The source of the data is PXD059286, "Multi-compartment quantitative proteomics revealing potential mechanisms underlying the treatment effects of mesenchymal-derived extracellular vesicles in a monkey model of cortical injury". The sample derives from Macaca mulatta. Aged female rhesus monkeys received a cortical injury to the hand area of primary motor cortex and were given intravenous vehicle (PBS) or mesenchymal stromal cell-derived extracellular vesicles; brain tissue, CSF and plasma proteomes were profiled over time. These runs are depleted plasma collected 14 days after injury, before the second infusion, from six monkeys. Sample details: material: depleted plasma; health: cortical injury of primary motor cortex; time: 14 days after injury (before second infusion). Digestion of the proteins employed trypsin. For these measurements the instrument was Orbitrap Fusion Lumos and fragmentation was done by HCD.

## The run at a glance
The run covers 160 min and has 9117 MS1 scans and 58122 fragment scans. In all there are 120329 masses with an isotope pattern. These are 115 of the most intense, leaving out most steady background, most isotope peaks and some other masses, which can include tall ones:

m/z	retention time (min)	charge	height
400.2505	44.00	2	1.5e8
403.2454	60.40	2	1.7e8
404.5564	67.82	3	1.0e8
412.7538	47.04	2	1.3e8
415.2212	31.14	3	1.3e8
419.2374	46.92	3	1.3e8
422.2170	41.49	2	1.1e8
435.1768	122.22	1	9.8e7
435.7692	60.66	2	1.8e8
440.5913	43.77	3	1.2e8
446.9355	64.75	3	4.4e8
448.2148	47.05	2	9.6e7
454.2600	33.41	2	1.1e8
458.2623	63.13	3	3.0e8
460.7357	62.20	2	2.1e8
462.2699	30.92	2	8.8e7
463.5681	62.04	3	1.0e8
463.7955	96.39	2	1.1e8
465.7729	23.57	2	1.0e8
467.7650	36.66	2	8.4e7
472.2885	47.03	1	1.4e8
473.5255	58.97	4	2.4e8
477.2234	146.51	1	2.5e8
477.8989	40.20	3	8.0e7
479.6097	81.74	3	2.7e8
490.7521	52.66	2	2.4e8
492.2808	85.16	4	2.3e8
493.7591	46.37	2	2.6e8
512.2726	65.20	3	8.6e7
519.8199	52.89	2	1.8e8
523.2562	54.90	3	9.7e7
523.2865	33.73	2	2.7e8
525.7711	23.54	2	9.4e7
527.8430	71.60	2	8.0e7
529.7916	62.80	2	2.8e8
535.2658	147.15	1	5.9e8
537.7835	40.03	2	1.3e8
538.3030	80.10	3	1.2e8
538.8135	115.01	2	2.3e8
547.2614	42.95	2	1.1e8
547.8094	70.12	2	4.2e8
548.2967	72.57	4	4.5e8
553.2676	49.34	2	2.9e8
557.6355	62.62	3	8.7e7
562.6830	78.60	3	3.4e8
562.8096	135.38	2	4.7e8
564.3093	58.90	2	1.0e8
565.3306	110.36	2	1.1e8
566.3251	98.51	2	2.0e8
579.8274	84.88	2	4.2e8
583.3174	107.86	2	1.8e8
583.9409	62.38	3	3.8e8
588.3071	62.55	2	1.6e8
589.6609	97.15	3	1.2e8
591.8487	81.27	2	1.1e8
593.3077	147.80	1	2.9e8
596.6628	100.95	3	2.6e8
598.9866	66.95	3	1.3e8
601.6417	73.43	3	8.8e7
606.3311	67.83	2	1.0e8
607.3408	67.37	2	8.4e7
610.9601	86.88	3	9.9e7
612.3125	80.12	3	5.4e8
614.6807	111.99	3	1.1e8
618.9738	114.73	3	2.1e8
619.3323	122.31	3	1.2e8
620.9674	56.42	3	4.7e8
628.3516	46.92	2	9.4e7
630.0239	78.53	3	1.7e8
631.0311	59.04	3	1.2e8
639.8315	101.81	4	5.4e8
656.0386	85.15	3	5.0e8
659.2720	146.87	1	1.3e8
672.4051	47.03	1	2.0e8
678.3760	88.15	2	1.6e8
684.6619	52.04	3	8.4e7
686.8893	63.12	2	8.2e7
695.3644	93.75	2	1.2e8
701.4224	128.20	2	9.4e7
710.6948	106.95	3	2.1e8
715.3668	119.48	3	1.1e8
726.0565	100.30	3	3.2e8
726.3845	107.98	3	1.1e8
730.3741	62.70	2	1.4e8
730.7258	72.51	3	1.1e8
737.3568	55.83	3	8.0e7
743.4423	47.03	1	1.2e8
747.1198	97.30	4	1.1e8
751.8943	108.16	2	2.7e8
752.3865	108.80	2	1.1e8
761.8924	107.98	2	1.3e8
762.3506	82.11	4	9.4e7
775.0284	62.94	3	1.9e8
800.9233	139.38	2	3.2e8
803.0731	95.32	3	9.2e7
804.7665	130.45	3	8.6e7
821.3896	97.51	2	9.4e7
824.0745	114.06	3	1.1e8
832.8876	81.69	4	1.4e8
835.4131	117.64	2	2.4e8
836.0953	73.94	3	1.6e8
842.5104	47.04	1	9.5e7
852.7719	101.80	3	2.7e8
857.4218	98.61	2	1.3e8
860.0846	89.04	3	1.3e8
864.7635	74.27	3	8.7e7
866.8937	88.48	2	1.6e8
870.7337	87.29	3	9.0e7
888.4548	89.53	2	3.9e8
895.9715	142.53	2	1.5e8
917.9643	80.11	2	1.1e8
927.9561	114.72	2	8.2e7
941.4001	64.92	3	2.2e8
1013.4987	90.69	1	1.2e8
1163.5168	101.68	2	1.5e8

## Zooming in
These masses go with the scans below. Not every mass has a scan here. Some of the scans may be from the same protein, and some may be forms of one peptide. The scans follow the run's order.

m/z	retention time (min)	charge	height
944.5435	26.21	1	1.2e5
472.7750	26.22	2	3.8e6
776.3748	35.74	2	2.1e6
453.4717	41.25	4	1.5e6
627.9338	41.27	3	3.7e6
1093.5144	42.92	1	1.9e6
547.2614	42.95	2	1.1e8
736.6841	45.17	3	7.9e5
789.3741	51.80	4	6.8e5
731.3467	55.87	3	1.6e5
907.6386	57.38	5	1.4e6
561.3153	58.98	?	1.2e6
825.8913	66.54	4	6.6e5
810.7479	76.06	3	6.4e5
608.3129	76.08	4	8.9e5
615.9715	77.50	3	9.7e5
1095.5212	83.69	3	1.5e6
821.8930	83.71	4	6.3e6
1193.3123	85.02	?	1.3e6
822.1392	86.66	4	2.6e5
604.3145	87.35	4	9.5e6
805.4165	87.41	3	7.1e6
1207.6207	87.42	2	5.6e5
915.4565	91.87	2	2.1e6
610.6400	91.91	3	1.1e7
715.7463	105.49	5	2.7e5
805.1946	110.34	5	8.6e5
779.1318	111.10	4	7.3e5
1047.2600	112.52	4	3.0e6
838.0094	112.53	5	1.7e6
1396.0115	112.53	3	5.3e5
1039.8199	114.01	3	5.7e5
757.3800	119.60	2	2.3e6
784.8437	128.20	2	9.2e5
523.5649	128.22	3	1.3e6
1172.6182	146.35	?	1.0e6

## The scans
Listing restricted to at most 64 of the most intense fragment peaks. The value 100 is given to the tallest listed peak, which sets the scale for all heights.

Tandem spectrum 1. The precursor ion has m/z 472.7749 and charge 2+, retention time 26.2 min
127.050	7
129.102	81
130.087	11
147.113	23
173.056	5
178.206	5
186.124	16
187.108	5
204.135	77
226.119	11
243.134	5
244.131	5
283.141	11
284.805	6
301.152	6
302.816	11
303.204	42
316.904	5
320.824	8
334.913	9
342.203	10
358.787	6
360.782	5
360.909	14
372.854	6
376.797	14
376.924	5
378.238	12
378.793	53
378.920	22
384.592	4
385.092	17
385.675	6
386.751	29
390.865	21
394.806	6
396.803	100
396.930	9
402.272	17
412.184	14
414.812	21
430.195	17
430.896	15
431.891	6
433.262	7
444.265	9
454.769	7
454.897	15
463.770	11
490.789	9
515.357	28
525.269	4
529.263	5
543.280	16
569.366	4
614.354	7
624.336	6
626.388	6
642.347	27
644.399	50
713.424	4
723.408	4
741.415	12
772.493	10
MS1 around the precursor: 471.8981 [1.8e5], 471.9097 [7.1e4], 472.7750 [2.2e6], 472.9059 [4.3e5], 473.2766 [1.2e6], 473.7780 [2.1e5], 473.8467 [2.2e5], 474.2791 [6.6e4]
Peptide: GDKELVVGK - 99%
Fragment matches:
m/z 129.102: y1-H2O
m/z 204.135: y2
m/z 644.399: y6
m/z 303.204: y3
m/z 386.751: y7^2
m/z 515.357: y5
m/z 642.347: b6
m/z 147.113: y1
m/z 402.272: y4
m/z 430.195: b4
m/z 186.124: y2-H2O
m/z 543.280: b5
m/z 412.184: b4-H2O
m/z 378.238: y7-NH3^2
m/z 741.415: b7
m/z 283.141: b3-H2O
m/z 463.770: p-H2O^2
m/z 130.087: y1-NH3
m/z 772.493: y7
m/z 342.203: int. ELV
m/z 444.265: y8^2
m/z 614.354: a6
m/z 626.388: y6-H2O
m/z 624.336: b6-H2O
m/z 301.152: b3
m/z 173.056: b2
m/z 244.131: int. DK
m/z 243.134: int. EL
m/z 187.108: y2-NH3
m/z 525.269: b5-H2O
m/z 713.424: a7
m/z 723.408: b7-H2O

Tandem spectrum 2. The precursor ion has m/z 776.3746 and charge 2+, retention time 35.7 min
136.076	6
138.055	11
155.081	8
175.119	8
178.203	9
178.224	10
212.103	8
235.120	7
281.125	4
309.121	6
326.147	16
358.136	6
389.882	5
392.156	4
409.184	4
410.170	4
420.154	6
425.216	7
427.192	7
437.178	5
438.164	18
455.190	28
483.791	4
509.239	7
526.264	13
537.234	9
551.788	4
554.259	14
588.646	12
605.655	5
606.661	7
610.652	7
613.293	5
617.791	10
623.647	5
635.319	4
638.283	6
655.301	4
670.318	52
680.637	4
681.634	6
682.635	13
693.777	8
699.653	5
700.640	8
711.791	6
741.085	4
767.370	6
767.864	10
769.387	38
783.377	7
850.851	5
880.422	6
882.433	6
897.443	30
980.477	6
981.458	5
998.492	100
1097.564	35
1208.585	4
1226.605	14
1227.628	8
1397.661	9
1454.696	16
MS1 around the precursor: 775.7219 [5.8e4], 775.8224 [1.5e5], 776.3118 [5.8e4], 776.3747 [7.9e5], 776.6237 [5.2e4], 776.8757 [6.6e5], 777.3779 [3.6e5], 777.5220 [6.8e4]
Peptide: PGGNEVTQVGSTSYR - 99%
Fragment matches:
m/z 998.492: y9
m/z 670.318: y6
m/z 769.387: y7
m/z 1097.564: y10
m/z 897.443: y8
m/z 455.190: b5
m/z 438.164: b5-NH3
m/z 326.147: b4
m/z 1454.696: y14
m/z 554.259: b6
m/z 1226.605: y11
m/z 526.264: y4
m/z 767.864: p-NH3^2
m/z 1397.661: y13
m/z 537.234: b6-NH3
m/z 155.081: b2
m/z 212.103: b3
m/z 175.119: y1
m/z 509.239: y4-NH3
m/z 427.192: a5
m/z 425.216: y3
m/z 358.136: int. GGNE
m/z 880.422: y8-NH3
m/z 882.433: b9
m/z 767.370: p-H2O^2
m/z 309.121: b4-NH3
m/z 980.477: y9-H2O
m/z 136.076: imm(Y)
m/z 638.283: b7-NH3
m/z 981.458: y9-NH3
m/z 613.293: y5
m/z 437.178: b5-H2O
m/z 1208.585: y11-H2O
m/z 655.301: b7

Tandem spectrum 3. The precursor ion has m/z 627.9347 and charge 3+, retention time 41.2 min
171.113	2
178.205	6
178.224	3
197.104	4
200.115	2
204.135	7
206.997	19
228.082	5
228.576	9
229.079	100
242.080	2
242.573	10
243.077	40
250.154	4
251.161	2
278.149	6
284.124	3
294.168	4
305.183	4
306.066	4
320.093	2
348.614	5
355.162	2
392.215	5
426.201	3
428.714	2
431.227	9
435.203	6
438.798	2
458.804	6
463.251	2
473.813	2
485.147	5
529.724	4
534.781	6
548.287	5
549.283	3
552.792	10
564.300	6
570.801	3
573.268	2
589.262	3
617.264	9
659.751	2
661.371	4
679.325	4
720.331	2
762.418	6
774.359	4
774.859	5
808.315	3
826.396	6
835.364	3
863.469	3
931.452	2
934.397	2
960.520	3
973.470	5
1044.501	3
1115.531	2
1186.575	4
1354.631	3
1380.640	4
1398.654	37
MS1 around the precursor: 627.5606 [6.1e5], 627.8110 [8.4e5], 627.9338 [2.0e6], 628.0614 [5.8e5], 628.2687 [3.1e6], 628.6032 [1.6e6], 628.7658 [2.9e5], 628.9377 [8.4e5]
Peptide: HRHPDAAAFFDTASTGK, carrying an iron(III) ion in place of three protons (+52.911 Da) at an undetermined site - 40%
Fragment matches:
m/z 431.227: b3
m/z 204.135: y2
m/z 564.300: y6
m/z 826.396: y8
m/z 348.614: b5^2
m/z 973.470: y9
m/z 392.215: y4
m/z 679.325: y7
m/z 1186.575: y12
m/z 305.183: y3
m/z 294.168: b2
m/z 1044.501: y10
m/z 1115.531: y11
m/z 659.751: b11^2
m/z 463.251: y5

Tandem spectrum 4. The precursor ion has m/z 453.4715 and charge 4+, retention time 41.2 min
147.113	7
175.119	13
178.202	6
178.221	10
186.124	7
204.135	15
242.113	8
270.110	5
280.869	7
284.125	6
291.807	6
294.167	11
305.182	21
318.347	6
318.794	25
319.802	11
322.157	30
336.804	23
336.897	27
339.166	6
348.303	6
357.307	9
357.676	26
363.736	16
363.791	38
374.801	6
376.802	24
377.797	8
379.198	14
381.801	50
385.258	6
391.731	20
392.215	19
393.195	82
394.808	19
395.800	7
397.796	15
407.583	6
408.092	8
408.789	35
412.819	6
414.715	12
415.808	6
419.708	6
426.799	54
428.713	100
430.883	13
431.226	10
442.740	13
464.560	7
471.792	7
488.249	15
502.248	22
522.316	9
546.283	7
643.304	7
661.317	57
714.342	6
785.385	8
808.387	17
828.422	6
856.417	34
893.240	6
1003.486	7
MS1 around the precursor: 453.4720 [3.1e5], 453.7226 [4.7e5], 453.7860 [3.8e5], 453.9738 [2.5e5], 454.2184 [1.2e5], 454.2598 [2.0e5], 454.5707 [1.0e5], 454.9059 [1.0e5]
Peptide: HRHPDAAAFFDT(-h2o)ASTGK - 55% or HRHPDAAAFFD(-h2o)TASTGK - 30%
Fragment matches for the first candidate:
m/z 428.713: b8^2
m/z 393.195: b7^2
m/z 661.317: y7
m/z 856.417: b8
m/z 322.157: b5^2
m/z 357.676: b6^2
m/z 502.248: b9^2
m/z 305.182: y3
m/z 392.215: y4
m/z 808.387: y8
m/z 204.135: y2
m/z 294.167: b2
m/z 431.226: b3
m/z 785.385: b7
m/z 242.113: int. T(-h2o)AS
m/z 546.283: y6
m/z 1003.486: b9
m/z 147.113: y1
m/z 643.304: b5
m/z 186.124: y2-H2O
m/z 419.708: b8-H2O^2
m/z 284.125: int. PDA
m/z 828.422: a8
m/z 714.342: b6
m/z 270.110: int. DT(-h2o)A

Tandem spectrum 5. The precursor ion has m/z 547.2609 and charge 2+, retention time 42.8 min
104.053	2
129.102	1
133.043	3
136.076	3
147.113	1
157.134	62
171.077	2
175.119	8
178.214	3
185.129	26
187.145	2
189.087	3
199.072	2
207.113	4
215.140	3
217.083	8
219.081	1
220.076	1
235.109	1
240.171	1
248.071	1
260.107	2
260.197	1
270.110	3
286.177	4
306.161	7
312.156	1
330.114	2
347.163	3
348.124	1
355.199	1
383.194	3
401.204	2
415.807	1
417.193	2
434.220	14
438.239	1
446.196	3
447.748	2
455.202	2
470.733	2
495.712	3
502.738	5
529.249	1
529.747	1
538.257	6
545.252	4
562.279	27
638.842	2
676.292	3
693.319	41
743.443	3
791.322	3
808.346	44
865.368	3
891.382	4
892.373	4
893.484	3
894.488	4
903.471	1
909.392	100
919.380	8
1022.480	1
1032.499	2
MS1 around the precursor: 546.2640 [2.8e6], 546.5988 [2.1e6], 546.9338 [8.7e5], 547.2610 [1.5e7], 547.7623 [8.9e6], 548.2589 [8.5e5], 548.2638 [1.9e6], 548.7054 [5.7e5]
Peptide: ALTDMQQMR - 99%
Fragment matches:
m/z 909.392: y7
m/z 157.134: a2
m/z 808.346: y6
m/z 693.319: y5
m/z 562.279: y4
m/z 185.129: b2
m/z 434.220: y3
m/z 175.119: y1
m/z 217.083: int. TD
m/z 306.161: y2
m/z 538.257: p-H2O^2
m/z 502.738: y8-H2O^2
m/z 892.373: y7-NH3
m/z 286.177: b3
m/z 545.252: y4-NH3
m/z 891.382: y7-H2O
m/z 215.140: int. LT
m/z 347.163: y5^2
m/z 446.196: y7-H2O^2
m/z 383.194: b4-H2O
m/z 189.087: int. TD-CO
m/z 676.292: y5-NH3
m/z 791.322: y6-NH3
m/z 104.053: imm(M)
m/z 455.202: y7^2
m/z 401.204: b4
m/z 417.193: y3-NH3
m/z 260.107: int. MQ
m/z 199.072: int. TD-H2O
m/z 187.145: int. LT-CO
m/z 330.114: int. TDM-H2O
m/z 348.124: int. TDM
m/z 1022.480: y8

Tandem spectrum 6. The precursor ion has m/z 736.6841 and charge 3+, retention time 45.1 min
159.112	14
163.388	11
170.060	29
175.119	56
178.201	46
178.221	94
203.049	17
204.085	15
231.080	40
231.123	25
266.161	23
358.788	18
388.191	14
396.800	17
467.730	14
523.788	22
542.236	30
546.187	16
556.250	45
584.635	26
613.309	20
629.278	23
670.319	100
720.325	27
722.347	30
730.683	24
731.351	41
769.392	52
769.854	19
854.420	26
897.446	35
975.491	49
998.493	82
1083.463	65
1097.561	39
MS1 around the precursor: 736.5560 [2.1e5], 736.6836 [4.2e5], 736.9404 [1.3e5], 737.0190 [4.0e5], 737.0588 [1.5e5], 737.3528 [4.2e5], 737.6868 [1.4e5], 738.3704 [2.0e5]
Peptide: M(ox)E(-h2o)LERPGGNEVTQVGSTSYR - 40%
Fragment matches:
m/z 670.319: y6
m/z 998.493: y9
m/z 175.119: y1
m/z 769.392: y7
m/z 975.491: y18^2
m/z 556.250: b10^2
m/z 231.080: a2
m/z 1097.561: y10
m/z 897.446: y8
m/z 720.325: b13^2
m/z 854.420: y16^2
m/z 730.683: p-H2O^3

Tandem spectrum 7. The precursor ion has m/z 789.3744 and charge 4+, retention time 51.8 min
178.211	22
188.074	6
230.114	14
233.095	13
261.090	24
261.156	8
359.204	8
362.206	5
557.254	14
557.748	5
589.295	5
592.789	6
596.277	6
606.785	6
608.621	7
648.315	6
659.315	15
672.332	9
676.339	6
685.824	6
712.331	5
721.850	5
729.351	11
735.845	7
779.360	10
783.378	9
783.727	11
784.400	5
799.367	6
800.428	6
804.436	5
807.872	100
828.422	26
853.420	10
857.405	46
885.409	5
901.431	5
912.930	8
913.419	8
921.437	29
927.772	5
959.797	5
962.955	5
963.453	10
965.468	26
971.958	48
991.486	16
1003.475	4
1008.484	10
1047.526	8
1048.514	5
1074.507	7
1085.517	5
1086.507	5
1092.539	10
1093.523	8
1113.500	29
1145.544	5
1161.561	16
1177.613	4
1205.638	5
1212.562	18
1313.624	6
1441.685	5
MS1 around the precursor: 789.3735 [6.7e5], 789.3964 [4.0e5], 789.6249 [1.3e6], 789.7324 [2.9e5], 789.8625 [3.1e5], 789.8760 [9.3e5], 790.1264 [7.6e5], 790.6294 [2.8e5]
Peptide: MELERPGGNEVTQVGSTSYRTGSETESPR - 99%
Fragment matches:
m/z 807.872: y15^2
m/z 971.958: y18^2
m/z 857.405: y16^2
m/z 921.437: y17^2
m/z 1113.500: b10
m/z 965.468: y27^3
m/z 261.090: b2
m/z 1212.562: b11
m/z 659.315: b5
m/z 557.254: b10^2
m/z 230.114: int. TQ
m/z 233.095: a2
m/z 963.453: y18-H2O^2 13C
m/z 1008.484: y28^3
m/z 779.360: y14^2
m/z 359.204: y3
m/z 912.930: y17-NH3^2
m/z 735.845: y13^2
m/z 1313.624: b12
m/z 606.785: b11^2
m/z 648.315: y18^3
m/z 1441.685: b13
m/z 712.331: b13-H2O^2
m/z 589.295: y5
m/z 962.955: y18-H2O^2
m/z 927.772: y26^3
Probable co-eluting peptide: LRTEGDGVYTLNNEKQWTNK/3 at m/z 789.40, with y2 261.156, y3 362.206, b6 672.332, y5 676.339, b7 729.351, y6 804.436, b8 828.422, b9 991.486, y8 1047.526, b10 1092.539, y9 1161.561

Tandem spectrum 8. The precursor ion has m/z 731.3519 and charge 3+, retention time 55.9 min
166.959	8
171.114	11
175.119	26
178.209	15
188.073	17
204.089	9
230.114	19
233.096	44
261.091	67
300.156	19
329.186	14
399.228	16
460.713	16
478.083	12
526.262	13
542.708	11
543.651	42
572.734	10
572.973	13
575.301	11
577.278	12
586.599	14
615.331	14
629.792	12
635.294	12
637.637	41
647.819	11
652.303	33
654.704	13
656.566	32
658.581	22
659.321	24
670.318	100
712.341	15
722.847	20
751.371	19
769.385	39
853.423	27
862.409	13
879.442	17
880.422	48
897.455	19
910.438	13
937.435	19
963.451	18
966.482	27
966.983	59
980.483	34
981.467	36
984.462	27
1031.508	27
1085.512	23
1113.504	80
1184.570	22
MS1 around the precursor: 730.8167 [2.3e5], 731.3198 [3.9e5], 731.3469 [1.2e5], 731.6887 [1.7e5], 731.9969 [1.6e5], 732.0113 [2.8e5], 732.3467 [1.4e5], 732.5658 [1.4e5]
Relative to scan 2, this peptide measures about 640.30 Da heavier. Shared peaks include that scan's y1, y4, y6, y7 and y8.
Peptide: MELERPGGNEVT(-h2o)QVGSTSYR - 85%
Fragment matches:
m/z 670.318: y6
m/z 1113.504: b10
m/z 261.091: b2
m/z 966.983: y18^2 13C
m/z 880.422: y8-NH3
m/z 233.096: a2
m/z 769.385: y7
m/z 980.483: y9
m/z 652.303: y6-H2O
m/z 966.482: y18^2
m/z 984.462: b9
m/z 175.119: y1
m/z 659.321: b5
m/z 1085.512: a10
m/z 897.455: y8
m/z 751.371: y7-H2O
m/z 963.451: y9-NH3
m/z 879.442: y8-H2O
m/z 712.341: b13^2
m/z 526.262: y4

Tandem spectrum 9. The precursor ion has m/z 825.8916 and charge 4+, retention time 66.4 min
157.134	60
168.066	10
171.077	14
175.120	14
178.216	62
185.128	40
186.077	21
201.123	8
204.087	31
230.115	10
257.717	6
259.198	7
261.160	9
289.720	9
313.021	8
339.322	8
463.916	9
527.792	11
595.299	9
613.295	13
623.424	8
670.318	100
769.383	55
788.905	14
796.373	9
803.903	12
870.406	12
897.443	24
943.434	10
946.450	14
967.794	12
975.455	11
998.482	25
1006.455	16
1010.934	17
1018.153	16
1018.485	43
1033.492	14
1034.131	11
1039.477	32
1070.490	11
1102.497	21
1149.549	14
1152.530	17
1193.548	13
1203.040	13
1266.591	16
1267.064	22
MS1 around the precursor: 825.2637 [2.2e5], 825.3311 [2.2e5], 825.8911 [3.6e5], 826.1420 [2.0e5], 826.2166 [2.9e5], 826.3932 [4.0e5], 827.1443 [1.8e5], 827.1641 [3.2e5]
Peptide: ALTDM(ox)QQMRMELERPGGNEVTQVGSTSYR - 35% or ALTDMQQMRM(ox)ELERPGGNEVTQVGSTSYR - 25% or ALTDMQQM(ox)RMELERPGGNEVTQVGSTSYR - 25%
Fragment matches for the first candidate:
m/z 670.318: y6
m/z 157.134: a2
m/z 769.383: y7
m/z 185.128: b2
m/z 1039.477: y27^3
m/z 998.482: y9
m/z 897.443: y8
m/z 1102.497: b19^2
m/z 1266.591: b22^2
m/z 175.120: y1
m/z 613.295: y5
m/z 1193.548: b21-H2O^2
m/z 230.115: int. TQ
m/z 943.434: b16-H2O^2
m/z 201.123: int. VT

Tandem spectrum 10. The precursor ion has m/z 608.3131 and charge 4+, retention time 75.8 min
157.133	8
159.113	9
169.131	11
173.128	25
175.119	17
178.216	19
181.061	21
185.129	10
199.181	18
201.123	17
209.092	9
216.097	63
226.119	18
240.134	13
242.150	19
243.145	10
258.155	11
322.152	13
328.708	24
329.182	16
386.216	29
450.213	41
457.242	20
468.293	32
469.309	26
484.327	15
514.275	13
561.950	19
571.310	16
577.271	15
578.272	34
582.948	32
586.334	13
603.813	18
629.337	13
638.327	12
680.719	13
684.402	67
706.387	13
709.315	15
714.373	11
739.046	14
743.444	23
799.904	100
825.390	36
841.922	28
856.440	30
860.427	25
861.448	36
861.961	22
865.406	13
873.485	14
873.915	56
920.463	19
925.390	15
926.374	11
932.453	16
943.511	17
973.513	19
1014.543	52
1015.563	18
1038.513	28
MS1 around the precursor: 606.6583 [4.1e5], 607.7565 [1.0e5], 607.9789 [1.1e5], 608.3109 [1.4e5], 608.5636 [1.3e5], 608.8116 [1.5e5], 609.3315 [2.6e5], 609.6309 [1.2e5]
Peptide: SQLQKVPPEWKALTDMQQM(ox)R - 99%
Fragment matches:
m/z 684.402: b6
m/z 216.097: b2
m/z 873.915: y14^2
m/z 450.213: y3
m/z 825.390: y13^2
m/z 578.272: y4
m/z 582.948: y14^3
m/z 386.216: y3-CH4SO
m/z 841.922: y14-CH4SO^2
m/z 457.242: b4
m/z 603.813: p-H2O^4
m/z 175.119: y1
m/z 329.182: b3
m/z 709.315: y5
m/z 925.390: y7
m/z 739.046: y18^3
m/z 322.152: y2
m/z 865.406: y14-NH3^2
m/z 514.275: y4-CH4SO
m/z 638.327: int. PPEWK
m/z 258.155: y2-CH4SO

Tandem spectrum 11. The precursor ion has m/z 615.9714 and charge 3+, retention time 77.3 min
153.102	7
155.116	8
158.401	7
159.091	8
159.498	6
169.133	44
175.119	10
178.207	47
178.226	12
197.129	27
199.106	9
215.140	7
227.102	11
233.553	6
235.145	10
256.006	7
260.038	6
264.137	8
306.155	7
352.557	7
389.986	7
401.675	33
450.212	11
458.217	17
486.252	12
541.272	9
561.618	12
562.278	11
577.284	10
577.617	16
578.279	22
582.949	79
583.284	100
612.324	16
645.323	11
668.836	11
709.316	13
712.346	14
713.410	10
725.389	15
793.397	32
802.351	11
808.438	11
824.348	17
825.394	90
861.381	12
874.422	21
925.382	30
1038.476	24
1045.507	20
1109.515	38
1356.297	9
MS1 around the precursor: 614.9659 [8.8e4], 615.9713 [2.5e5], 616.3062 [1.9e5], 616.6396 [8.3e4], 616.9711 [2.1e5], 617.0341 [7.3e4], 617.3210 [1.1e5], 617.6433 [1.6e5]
Against scan 10, the neutral mass is about 584.33 Da lighter. The peaks in common include that scan's y1, y3, y4, y5, y7, y13^2 and y14^3.
Peptide: VPPEWKALTDMQQM(ox)R - 65% or VPPEWKALTDM(ox)QQMR - 30%
Fragment matches for the first candidate:
m/z 583.284: y14^3 13C
m/z 825.394: y13^2
m/z 582.949: y14^3
m/z 169.133: a2
m/z 1109.515: y9
m/z 793.397: y13-CH4SO^2
m/z 925.382: y7
m/z 197.129: b2
m/z 1038.476: y8
m/z 578.279: y4
m/z 1045.507: y9-CH4SO
m/z 824.348: y6
m/z 712.346: y11^2
m/z 709.316: y5
m/z 450.212: y3
m/z 808.438: b7
m/z 175.119: y1
m/z 159.091: imm(W)

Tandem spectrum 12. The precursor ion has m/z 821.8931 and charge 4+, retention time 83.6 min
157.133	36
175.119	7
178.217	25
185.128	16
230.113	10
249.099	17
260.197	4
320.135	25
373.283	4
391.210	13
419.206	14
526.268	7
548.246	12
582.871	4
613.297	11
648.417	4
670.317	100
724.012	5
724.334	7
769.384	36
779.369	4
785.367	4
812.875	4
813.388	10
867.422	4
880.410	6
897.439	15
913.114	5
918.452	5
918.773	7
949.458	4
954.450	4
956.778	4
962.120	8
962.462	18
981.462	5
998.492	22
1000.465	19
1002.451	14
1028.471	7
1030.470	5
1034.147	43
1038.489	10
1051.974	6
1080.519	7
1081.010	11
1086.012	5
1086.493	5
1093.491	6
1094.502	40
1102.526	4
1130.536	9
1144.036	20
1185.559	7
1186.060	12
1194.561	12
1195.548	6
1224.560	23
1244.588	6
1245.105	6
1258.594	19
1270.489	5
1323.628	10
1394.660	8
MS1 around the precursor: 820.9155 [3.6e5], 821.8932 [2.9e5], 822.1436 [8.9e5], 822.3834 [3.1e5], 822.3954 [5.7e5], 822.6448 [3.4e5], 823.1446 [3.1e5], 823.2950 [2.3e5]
Against scan 2, the neutral mass is about 1732.81 Da heavier. Shared peaks include scan 2's y1, y4, y5, y6, y7, y8 and y9.
Peptide: ALTDMQQMRMELERPGGNEVTQVGSTSYR - 90%
Fragment matches:
m/z 670.317: y6
m/z 1034.147: y27^3
m/z 1094.502: b19^2
m/z 157.133: a2
m/z 769.384: y7
m/z 998.492: y9
m/z 1144.036: b20^2
m/z 1258.594: b22^2
m/z 1000.465: y26^3
m/z 962.462: y25^3 13C
m/z 185.128: b2
m/z 897.439: y8
m/z 1186.060: b21-NH3^2
m/z 1194.561: b21^2
m/z 613.297: y5
m/z 230.113: int. TQ
m/z 1323.628: y12-NH3
m/z 962.120: y25^3
m/z 1185.559: b21-H2O^2
m/z 175.119: y1
m/z 526.268: y4
m/z 880.410: y8-NH3
m/z 981.462: y9-NH3
m/z 918.452: y24^3

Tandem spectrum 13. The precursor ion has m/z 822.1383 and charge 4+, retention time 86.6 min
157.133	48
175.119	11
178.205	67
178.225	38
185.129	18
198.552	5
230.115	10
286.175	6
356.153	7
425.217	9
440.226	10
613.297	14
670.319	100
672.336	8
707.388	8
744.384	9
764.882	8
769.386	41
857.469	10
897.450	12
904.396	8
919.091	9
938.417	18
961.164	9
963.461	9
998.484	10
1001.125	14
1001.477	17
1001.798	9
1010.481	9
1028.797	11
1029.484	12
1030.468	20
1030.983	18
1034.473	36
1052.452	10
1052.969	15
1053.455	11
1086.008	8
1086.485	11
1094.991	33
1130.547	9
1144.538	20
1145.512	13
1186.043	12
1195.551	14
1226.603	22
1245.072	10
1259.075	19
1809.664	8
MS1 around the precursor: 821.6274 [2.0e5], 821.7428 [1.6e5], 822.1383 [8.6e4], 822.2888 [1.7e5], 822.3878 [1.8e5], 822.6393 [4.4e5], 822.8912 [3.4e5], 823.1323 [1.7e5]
Compared with scan 12, the neutral mass is about 0.98 Da heavier. The peaks in common include that scan's b2, y1, y5, y6, y7, y8 and y9. Shifted by that mass, divided by the ion's charge: that scan's b19^2 to 1094.991, b20^2 to 1144.538, b22^2 to 1259.075, y27^3 to 1034.473.
Peptide: ALTDMQQMRMELERPGGN(deam)EVTQVGSTSYR - 60% or ALTDMQ(deam)QMRMELERPGGNEVTQVGSTSYR - 15% or ALTDMQQ(deam)MRMELERPGGNEVTQVGSTSYR - 10%
Fragment matches for the first candidate:
m/z 670.319: y6
m/z 157.133: a2
m/z 769.386: y7
m/z 1034.473: y27^3
m/z 1094.991: b19^2
m/z 1226.603: y11
m/z 1144.538: b20^2
m/z 1030.468: b18^2
m/z 1259.075: b22^2
m/z 185.129: b2
m/z 613.297: y5
m/z 897.450: y8
m/z 1186.043: b21-H2O^2
m/z 175.119: y1
m/z 1086.485: b19-NH3^2
m/z 440.226: y8-H2O^2
m/z 230.115: int. TQ
m/z 998.484: y9
m/z 425.217: y3
m/z 1086.008: b19-H2O^2
m/z 286.175: b3

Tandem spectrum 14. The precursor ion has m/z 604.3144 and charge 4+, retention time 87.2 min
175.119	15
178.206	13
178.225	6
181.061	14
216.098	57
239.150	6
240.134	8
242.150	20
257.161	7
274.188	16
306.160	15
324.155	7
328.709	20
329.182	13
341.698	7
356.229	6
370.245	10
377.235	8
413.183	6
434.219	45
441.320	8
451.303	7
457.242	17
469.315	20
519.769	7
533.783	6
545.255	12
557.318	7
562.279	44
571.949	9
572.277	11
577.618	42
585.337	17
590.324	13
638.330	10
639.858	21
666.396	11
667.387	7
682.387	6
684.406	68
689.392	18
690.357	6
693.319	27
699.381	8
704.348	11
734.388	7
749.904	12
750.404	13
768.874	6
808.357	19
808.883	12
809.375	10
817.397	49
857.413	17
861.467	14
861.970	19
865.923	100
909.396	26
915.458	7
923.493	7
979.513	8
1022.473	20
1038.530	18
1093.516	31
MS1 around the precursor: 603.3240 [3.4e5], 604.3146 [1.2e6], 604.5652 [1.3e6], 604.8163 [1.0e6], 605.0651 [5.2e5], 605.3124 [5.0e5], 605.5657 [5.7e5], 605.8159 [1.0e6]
Against scan 10, this peptide measures about 15.99 Da lighter. Shared peaks include that scan's b2, b3, b4, b6 and y1. Shifted by that mass: scan 10's y2 to 306.160, y3 to 434.219, y4 to 562.279, y5 to 693.319, y7 to 909.396.
Peptide: SQLQKVPPEWKALTDMQQMR - 99%
Fragment matches:
m/z 865.923: y14^2
m/z 684.406: b6
m/z 216.098: b2
m/z 817.397: y13^2
m/z 434.219: y3
m/z 562.279: y4
m/z 577.618: y14^3
m/z 1093.516: y9
m/z 693.319: y5
m/z 909.396: y7
m/z 469.315: int. LQKV
m/z 242.150: int. QL
m/z 1022.473: y8
m/z 861.970: b15^2 13C
m/z 457.242: b4
m/z 585.337: b5
m/z 857.413: y14-NH3^2
m/z 306.160: y2
m/z 175.119: y1
m/z 861.467: b15^2
m/z 329.182: b3
m/z 808.883: y13-NH3^2
m/z 704.348: y11^2
m/z 666.396: b6-H2O
m/z 370.245: int. LQK
m/z 638.330: int. PPEWK
m/z 979.513: y16^2
m/z 915.458: y15^2
m/z 324.155: int. PPE
m/z 257.161: int. QK
m/z 413.183: int. PEW
m/z 356.229: int. QKV
m/z 768.874: y12^2

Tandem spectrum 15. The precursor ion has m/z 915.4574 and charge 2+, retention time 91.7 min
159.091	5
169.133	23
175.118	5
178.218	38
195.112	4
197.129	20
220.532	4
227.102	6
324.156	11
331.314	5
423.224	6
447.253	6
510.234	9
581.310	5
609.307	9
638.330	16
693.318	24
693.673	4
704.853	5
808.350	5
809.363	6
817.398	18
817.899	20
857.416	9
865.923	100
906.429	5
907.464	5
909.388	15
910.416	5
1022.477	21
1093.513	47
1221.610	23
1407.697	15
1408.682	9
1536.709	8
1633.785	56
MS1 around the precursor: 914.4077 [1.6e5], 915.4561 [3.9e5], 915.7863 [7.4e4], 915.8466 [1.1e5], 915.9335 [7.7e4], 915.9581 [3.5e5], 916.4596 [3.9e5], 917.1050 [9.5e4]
Against scan 14, the neutral mass is about 584.33 Da lighter. Recurring here: scan 14's y1, y5, y7, y8, y9, y13^2 and y14^2.
Peptide: VPPEWKALTDMQQMR - 99%
Fragment matches:
m/z 865.923: y14^2
m/z 1633.785: y13
m/z 1093.513: y9
m/z 693.318: y5
m/z 169.133: a2
m/z 1221.610: y10
m/z 1022.477: y8
m/z 817.899: y13^2 13C
m/z 197.129: b2
m/z 817.398: y13^2
m/z 638.330: int. PPEWK
m/z 909.388: y7
m/z 1407.697: y11
m/z 324.156: int. PPE
m/z 609.307: b5
m/z 857.416: y14-NH3^2
m/z 510.234: int. PPEW
m/z 227.102: int. PE
m/z 423.224: b4
m/z 581.310: a5
m/z 175.118: y1
m/z 808.350: y6
m/z 159.091: imm(W)
m/z 195.112: int. PP

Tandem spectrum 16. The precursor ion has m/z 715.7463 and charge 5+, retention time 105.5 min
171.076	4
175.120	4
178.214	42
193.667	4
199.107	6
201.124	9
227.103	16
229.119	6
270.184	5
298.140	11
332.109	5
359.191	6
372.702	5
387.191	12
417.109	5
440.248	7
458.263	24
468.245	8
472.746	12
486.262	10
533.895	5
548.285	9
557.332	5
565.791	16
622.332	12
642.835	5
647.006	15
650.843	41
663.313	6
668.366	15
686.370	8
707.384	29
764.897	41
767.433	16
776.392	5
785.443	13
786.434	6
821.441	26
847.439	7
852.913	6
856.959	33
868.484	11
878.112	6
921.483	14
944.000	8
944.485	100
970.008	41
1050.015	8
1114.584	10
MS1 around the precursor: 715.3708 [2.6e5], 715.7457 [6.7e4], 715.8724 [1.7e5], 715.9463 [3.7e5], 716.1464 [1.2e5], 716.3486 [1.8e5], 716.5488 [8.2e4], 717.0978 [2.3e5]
Peptide: EVTKEVVTSEDGSDC(cam)PEAIDLGIGTLDEFRHR - 98%
Fragment matches:
m/z 650.843: y11^2
m/z 970.008: y17^2
m/z 764.897: y13^2
m/z 856.959: y15^2
m/z 707.384: y12^2
m/z 821.441: y14^2
m/z 458.263: b4
m/z 767.433: b7-H2O
m/z 565.791: y9^2
m/z 227.103: int. PE
m/z 668.366: b6-H2O
m/z 647.006: y17^3
m/z 921.483: y16^2
m/z 785.443: b7
m/z 387.191: int. GTLD
m/z 622.332: y10^2
m/z 868.484: b8-H2O
m/z 298.140: int. PEA
m/z 201.124: a2
m/z 686.370: b6
m/z 1050.015: y18^2
m/z 440.248: b4-H2O
m/z 359.191: int. TKE
m/z 229.119: b2
m/z 199.107: int. PE-CO
m/z 332.109: int. SED
m/z 372.702: y5^2
m/z 175.120: y1

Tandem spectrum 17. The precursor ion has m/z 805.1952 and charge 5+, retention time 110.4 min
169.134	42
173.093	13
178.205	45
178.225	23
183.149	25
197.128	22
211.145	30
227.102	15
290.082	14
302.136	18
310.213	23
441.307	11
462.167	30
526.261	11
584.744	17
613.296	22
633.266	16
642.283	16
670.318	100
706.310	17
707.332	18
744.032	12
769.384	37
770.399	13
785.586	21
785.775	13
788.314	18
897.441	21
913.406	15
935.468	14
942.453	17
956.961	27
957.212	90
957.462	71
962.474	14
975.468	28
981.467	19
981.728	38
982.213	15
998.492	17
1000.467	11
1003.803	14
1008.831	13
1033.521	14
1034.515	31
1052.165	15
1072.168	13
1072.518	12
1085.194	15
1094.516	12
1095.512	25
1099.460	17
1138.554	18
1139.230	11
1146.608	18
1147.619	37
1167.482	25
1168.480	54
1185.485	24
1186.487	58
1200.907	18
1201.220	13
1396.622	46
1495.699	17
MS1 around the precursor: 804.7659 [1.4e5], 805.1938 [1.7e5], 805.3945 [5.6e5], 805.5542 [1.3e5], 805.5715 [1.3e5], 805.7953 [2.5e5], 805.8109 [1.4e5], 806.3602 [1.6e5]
Peptide: VPPEWKALTDMQQMRMELERPGGNEVTQVGSTSYR with an M+1 precursor - 90%
Fragment matches:
m/z 670.318: y6
m/z 169.134: a2
m/z 769.384: y7
m/z 975.468: y18^2
m/z 1095.512: y29^3
m/z 197.128: b2
m/z 613.296: y5
m/z 897.441: y8
m/z 981.467: y9-NH3
m/z 998.492: y9
m/z 1000.467: y26^3
m/z 526.261: y4

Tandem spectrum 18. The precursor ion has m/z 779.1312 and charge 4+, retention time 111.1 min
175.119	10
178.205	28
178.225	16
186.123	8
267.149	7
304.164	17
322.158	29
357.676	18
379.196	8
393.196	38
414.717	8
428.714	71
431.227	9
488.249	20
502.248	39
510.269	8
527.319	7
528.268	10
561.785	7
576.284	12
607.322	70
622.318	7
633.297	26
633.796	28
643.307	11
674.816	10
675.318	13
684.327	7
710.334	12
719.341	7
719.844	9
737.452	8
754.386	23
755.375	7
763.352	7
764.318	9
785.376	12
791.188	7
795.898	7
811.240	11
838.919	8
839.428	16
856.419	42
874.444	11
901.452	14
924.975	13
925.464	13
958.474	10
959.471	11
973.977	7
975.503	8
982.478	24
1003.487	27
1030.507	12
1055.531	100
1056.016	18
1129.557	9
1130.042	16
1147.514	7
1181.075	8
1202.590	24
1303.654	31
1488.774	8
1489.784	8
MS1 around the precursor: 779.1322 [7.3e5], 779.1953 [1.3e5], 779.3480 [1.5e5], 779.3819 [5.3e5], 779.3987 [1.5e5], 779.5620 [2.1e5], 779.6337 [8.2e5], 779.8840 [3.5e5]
Peptide: HRHPDAAAFFDTASTGKTFPGFFPSTFR - 99%
Fragment matches:
m/z 1055.531: y9
m/z 428.714: b8^2
m/z 607.322: y5
m/z 856.419: b8
m/z 502.248: b9^2
m/z 393.196: b7^2
m/z 1303.654: y11
m/z 322.158: b5^2
m/z 633.796: b11^2 13C
m/z 1003.487: b9
m/z 633.297: b11^2
m/z 982.478: y18^2
m/z 1202.590: y10
m/z 754.386: y6
m/z 357.676: b6^2
m/z 1056.016: y19^2
m/z 304.164: y5^2
m/z 839.428: y15^2 13C
m/z 901.452: y7
m/z 675.318: b12-H2O^2 13C
m/z 924.975: y17^2
m/z 710.334: b13-H2O^2
m/z 785.376: b7
m/z 643.307: b5
m/z 959.471: y8 13C
m/z 874.444: y16^2
m/z 958.474: y8
m/z 528.268: y9^2
m/z 674.816: b12-H2O^2
m/z 175.119: y1
m/z 1129.557: y20^2
m/z 431.227: b3
m/z 719.844: b13^2 13C
m/z 838.919: y15^2
m/z 510.269: y4
m/z 1489.784: y13 13C
m/z 1488.774: y13
m/z 186.123: int. GK
m/z 719.341: b13^2
m/z 973.977: y18-NH3^2

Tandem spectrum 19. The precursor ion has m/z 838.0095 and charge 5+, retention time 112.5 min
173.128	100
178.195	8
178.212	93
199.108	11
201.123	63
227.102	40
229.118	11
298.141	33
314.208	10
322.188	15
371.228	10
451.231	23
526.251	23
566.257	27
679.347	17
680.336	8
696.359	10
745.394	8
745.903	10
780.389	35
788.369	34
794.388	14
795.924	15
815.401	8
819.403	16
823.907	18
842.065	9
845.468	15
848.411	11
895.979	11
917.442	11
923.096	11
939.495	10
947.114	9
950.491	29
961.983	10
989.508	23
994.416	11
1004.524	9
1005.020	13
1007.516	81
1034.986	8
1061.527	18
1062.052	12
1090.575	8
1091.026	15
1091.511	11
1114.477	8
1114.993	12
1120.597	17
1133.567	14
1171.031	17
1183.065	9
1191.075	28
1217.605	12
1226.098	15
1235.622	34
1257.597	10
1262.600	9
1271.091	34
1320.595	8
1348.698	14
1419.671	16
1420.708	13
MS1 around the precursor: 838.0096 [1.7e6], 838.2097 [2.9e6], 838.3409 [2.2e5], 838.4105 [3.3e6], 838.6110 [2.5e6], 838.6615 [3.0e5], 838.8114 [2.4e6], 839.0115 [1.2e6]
Peptide: TVIGPDGHKEVTKEVVTSEDGSDC(cam)PEAIDLGIGTLDEFR - 98%
Fragment matches:
m/z 173.128: a2
m/z 1007.516: y9
m/z 201.123: b2
m/z 227.102: int. PE
m/z 780.389: y6
m/z 1271.091: b24^2
m/z 1235.622: y11
m/z 298.141: int. PEA
m/z 950.491: y8
m/z 1191.075: b23^2
m/z 566.257: y4
m/z 989.508: y9-H2O
m/z 526.251: int. PEAID
m/z 451.231: y3
m/z 1061.527: b20^2
m/z 679.347: y5
m/z 1120.597: y10
m/z 819.403: y7-H2O
m/z 1419.671: b27^2
m/z 795.924: b15^2
m/z 845.468: b16^2
m/z 322.188: y2
m/z 794.388: b23^3
m/z 1133.567: b22^2
m/z 1348.698: y12
m/z 1217.605: b12-NH3
m/z 229.118: int. EV
m/z 923.096: b26^3
m/z 199.108: int. PE-CO
m/z 895.979: b17^2
m/z 314.208: b3
m/z 371.228: b4
m/z 939.495: b18^2
m/z 1262.600: b24-NH3^2

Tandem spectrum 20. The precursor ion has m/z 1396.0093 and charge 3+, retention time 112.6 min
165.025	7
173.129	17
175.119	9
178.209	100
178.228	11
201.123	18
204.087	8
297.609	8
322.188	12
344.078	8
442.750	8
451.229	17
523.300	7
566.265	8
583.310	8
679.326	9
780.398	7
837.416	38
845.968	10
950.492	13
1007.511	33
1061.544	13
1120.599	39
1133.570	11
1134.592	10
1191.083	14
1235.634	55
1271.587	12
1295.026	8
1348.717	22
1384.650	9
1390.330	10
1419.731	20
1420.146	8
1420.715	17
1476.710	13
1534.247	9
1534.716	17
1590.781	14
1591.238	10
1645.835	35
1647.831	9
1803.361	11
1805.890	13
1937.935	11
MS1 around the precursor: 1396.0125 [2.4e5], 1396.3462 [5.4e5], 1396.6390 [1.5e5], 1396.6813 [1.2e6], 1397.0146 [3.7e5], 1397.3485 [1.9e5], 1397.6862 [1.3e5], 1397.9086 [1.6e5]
Same neutral mass as scan 19, at another charge and at about the same time. Shared peaks include that scan's y3, y4, y6, y8, y9, y10, y11 and y12.
Peptide: TVIGPDGHKEVTKEVVTSEDGSDC(cam)PEAIDLGIGTLDEFR - 99%
Fragment matches:
m/z 1235.634: y11
m/z 1120.599: y10
m/z 837.416: y7
m/z 1645.835: y15
m/z 1007.511: y9
m/z 1348.717: y12
m/z 1419.731: y13
m/z 201.123: b2
m/z 451.229: y3
m/z 173.129: a2
m/z 1191.083: b23^2
m/z 1476.710: y27^2
m/z 1805.890: y16
m/z 950.492: y8
m/z 1061.544: b20^2
m/z 322.188: y2
m/z 1133.570: b22^2
m/z 1390.330: p-NH3^3
m/z 175.119: y1
m/z 583.310: b6
m/z 566.265: y4
m/z 780.398: y6

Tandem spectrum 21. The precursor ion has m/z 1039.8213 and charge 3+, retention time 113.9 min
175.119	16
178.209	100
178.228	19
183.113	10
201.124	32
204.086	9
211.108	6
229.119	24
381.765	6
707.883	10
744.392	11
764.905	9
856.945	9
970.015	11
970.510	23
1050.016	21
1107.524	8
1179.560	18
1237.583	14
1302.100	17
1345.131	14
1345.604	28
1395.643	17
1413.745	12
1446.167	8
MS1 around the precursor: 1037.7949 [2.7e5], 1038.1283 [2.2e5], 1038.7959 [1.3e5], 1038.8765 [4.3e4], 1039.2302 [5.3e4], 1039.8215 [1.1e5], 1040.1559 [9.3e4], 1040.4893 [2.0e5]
Compared with scan 16, this peptide measures about 457.25 Da lighter. The peaks in common include that scan's b2, y1, y13^2, y15^2, y17^2 and y18^2.
Peptide: EVVTSEDGSDC(cam)PEAIDLGIGTLDEFRHR - 90%
Fragment matches:
m/z 201.124: a2
m/z 229.119: b2
m/z 970.510: y17^2 13C
m/z 1050.016: y18^2
m/z 1179.560: y21^2
m/z 1395.643: y25^2
m/z 175.119: y1
m/z 1345.131: y24^2
m/z 1413.745: y12
m/z 744.392: y5
m/z 970.015: y17^2
m/z 764.905: y13^2
m/z 856.945: y15^2
m/z 1107.524: y19^2
m/z 211.108: b2-H2O

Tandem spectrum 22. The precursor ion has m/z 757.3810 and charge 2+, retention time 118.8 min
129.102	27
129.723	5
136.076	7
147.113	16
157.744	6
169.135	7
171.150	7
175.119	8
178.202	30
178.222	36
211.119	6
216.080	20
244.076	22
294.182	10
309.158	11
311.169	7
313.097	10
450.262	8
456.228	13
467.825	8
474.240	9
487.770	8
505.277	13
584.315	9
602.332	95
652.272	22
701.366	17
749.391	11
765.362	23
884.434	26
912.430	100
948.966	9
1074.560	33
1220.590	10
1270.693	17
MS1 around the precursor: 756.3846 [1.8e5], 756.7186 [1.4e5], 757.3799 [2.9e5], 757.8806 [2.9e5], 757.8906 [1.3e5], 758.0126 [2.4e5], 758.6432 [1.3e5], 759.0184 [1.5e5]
Peptide: not identified

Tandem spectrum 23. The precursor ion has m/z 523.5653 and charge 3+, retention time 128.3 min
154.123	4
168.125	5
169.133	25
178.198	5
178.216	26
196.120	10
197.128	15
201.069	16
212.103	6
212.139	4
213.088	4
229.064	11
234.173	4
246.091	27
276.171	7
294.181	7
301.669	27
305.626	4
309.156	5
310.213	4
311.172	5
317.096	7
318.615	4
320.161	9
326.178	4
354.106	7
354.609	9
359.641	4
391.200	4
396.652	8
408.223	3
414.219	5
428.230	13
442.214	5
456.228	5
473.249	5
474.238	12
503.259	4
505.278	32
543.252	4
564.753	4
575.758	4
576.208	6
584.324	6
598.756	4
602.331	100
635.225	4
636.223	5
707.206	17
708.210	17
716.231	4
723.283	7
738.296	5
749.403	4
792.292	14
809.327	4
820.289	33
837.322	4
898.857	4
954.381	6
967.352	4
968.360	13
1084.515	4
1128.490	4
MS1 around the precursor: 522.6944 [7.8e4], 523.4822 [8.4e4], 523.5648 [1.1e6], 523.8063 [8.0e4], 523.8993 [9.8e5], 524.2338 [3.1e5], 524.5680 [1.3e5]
Peptide: MNPVPDLFPPNFK plus an iron(III) ion in place of three protons (+52.911 Da), site not determined - 90%
Fragment matches:
m/z 602.331: y5
m/z 820.289: b7
m/z 505.278: y4
m/z 246.091: b2
m/z 301.669: y5^2
m/z 169.133: int. PV-CO
m/z 707.206: b6
m/z 197.128: int. PV
m/z 792.292: a7
m/z 229.064: b2-NH3
m/z 276.171: y2-H2O
m/z 294.181: y2
m/z 212.103: int. NP
m/z 456.228: int. FPPN
m/z 311.172: int. NPV
m/z 414.219: a4
m/z 309.156: int. PPN
m/z 442.214: b4
m/z 391.200: y3-NH3
m/z 967.352: b8
m/z 749.403: y6
m/z 408.223: y3

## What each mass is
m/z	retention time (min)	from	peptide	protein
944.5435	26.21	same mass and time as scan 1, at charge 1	GDKELVVGK	FGA
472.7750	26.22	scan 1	GDKELVVGK	FGA
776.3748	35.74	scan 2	PGGNEVTQVGSTSYR	FGA
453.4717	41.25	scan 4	HRHPDAAAFFDT(-h2o)ASTGK (site uncertain)	FGA
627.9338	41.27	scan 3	HRHPDAAAFFDTASTGK and an iron(III) ion in place of three protons (+52.911 Da), position not fixed by the fragments (only a guess)	FGA, if the peptide is right
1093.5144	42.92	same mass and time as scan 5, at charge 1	ALTDMQQMR	FGA
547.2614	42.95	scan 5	ALTDMQQMR	FGA
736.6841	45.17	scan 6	M(ox)E(-h2o)LERPGGNEVTQVGSTSYR (only a guess)	FGA, if the peptide is right
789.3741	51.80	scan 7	MELERPGGNEVTQVGSTSYRTGSETESPR	FGA
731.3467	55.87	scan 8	MELERPGGNEVT(-h2o)QVGSTSYR	FGA
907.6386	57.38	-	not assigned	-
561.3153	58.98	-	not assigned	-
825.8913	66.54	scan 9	ALTDM(ox)QQMRMELERPGGNEVTQVGSTSYR (site uncertain)	FGA
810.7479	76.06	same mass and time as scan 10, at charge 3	SQLQKVPPEWKALTDMQQM(ox)R	FGA
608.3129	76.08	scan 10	SQLQKVPPEWKALTDMQQM(ox)R	FGA
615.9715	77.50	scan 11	VPPEWKALTDMQQM(ox)R (site uncertain)	FGA
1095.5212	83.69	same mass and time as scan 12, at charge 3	ALTDMQQMRMELERPGGNEVTQVGSTSYR	FGA
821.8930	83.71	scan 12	ALTDMQQMRMELERPGGNEVTQVGSTSYR	FGA
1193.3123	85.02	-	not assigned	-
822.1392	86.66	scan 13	ALTDMQQMRMELERPGGN(deam)EVTQVGSTSYR (site uncertain)	FGA
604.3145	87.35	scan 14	SQLQKVPPEWKALTDMQQMR	FGA
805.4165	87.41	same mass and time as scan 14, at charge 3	SQLQKVPPEWKALTDMQQMR	FGA
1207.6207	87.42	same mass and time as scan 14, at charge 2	SQLQKVPPEWKALTDMQQMR	FGA
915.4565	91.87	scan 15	VPPEWKALTDMQQMR	FGA
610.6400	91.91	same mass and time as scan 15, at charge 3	VPPEWKALTDMQQMR	FGA
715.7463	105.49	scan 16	EVTKEVVTSEDGSDC(cam)PEAIDLGIGTLDEFRHR	FGA
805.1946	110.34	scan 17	VPPEWKALTDMQQMRMELERPGGNEVTQVGSTSYR with an M+1 precursor	FGA
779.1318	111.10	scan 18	HRHPDAAAFFDTASTGKTFPGFFPSTFR	FGA
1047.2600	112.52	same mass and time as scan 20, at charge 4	TVIGPDGHKEVTKEVVTSEDGSDC(cam)PEAIDLGIGTLDEFR	FGA
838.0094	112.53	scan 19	TVIGPDGHKEVTKEVVTSEDGSDC(cam)PEAIDLGIGTLDEFR	FGA
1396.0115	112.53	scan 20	TVIGPDGHKEVTKEVVTSEDGSDC(cam)PEAIDLGIGTLDEFR	FGA
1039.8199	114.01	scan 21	EVVTSEDGSDC(cam)PEAIDLGIGTLDEFRHR	FGA
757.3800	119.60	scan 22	not assigned	-
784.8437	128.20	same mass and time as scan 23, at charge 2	MNPVPDLFPPNFK and an iron(III) ion in place of three protons (+52.911 Da), position not fixed by the fragments	FGA
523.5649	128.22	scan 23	MNPVPDLFPPNFK, carrying an iron(III) ion in place of three protons (+52.911 Da) at an undetermined site	FGA
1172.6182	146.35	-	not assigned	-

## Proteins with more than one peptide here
- Scans 1, 2, 4, 5, 7, 8, 9, 10, 11, 12, 13, 14, 15, 16, 17, 18, 19, 20, 21 and 23: 15 peptides of Fibrinogen alpha chain (FGA, F6UZ60). These scans cover residues 253-314, 504-512 and 534-600 of its 928 residues. Scans 3 and 6 may belong here too.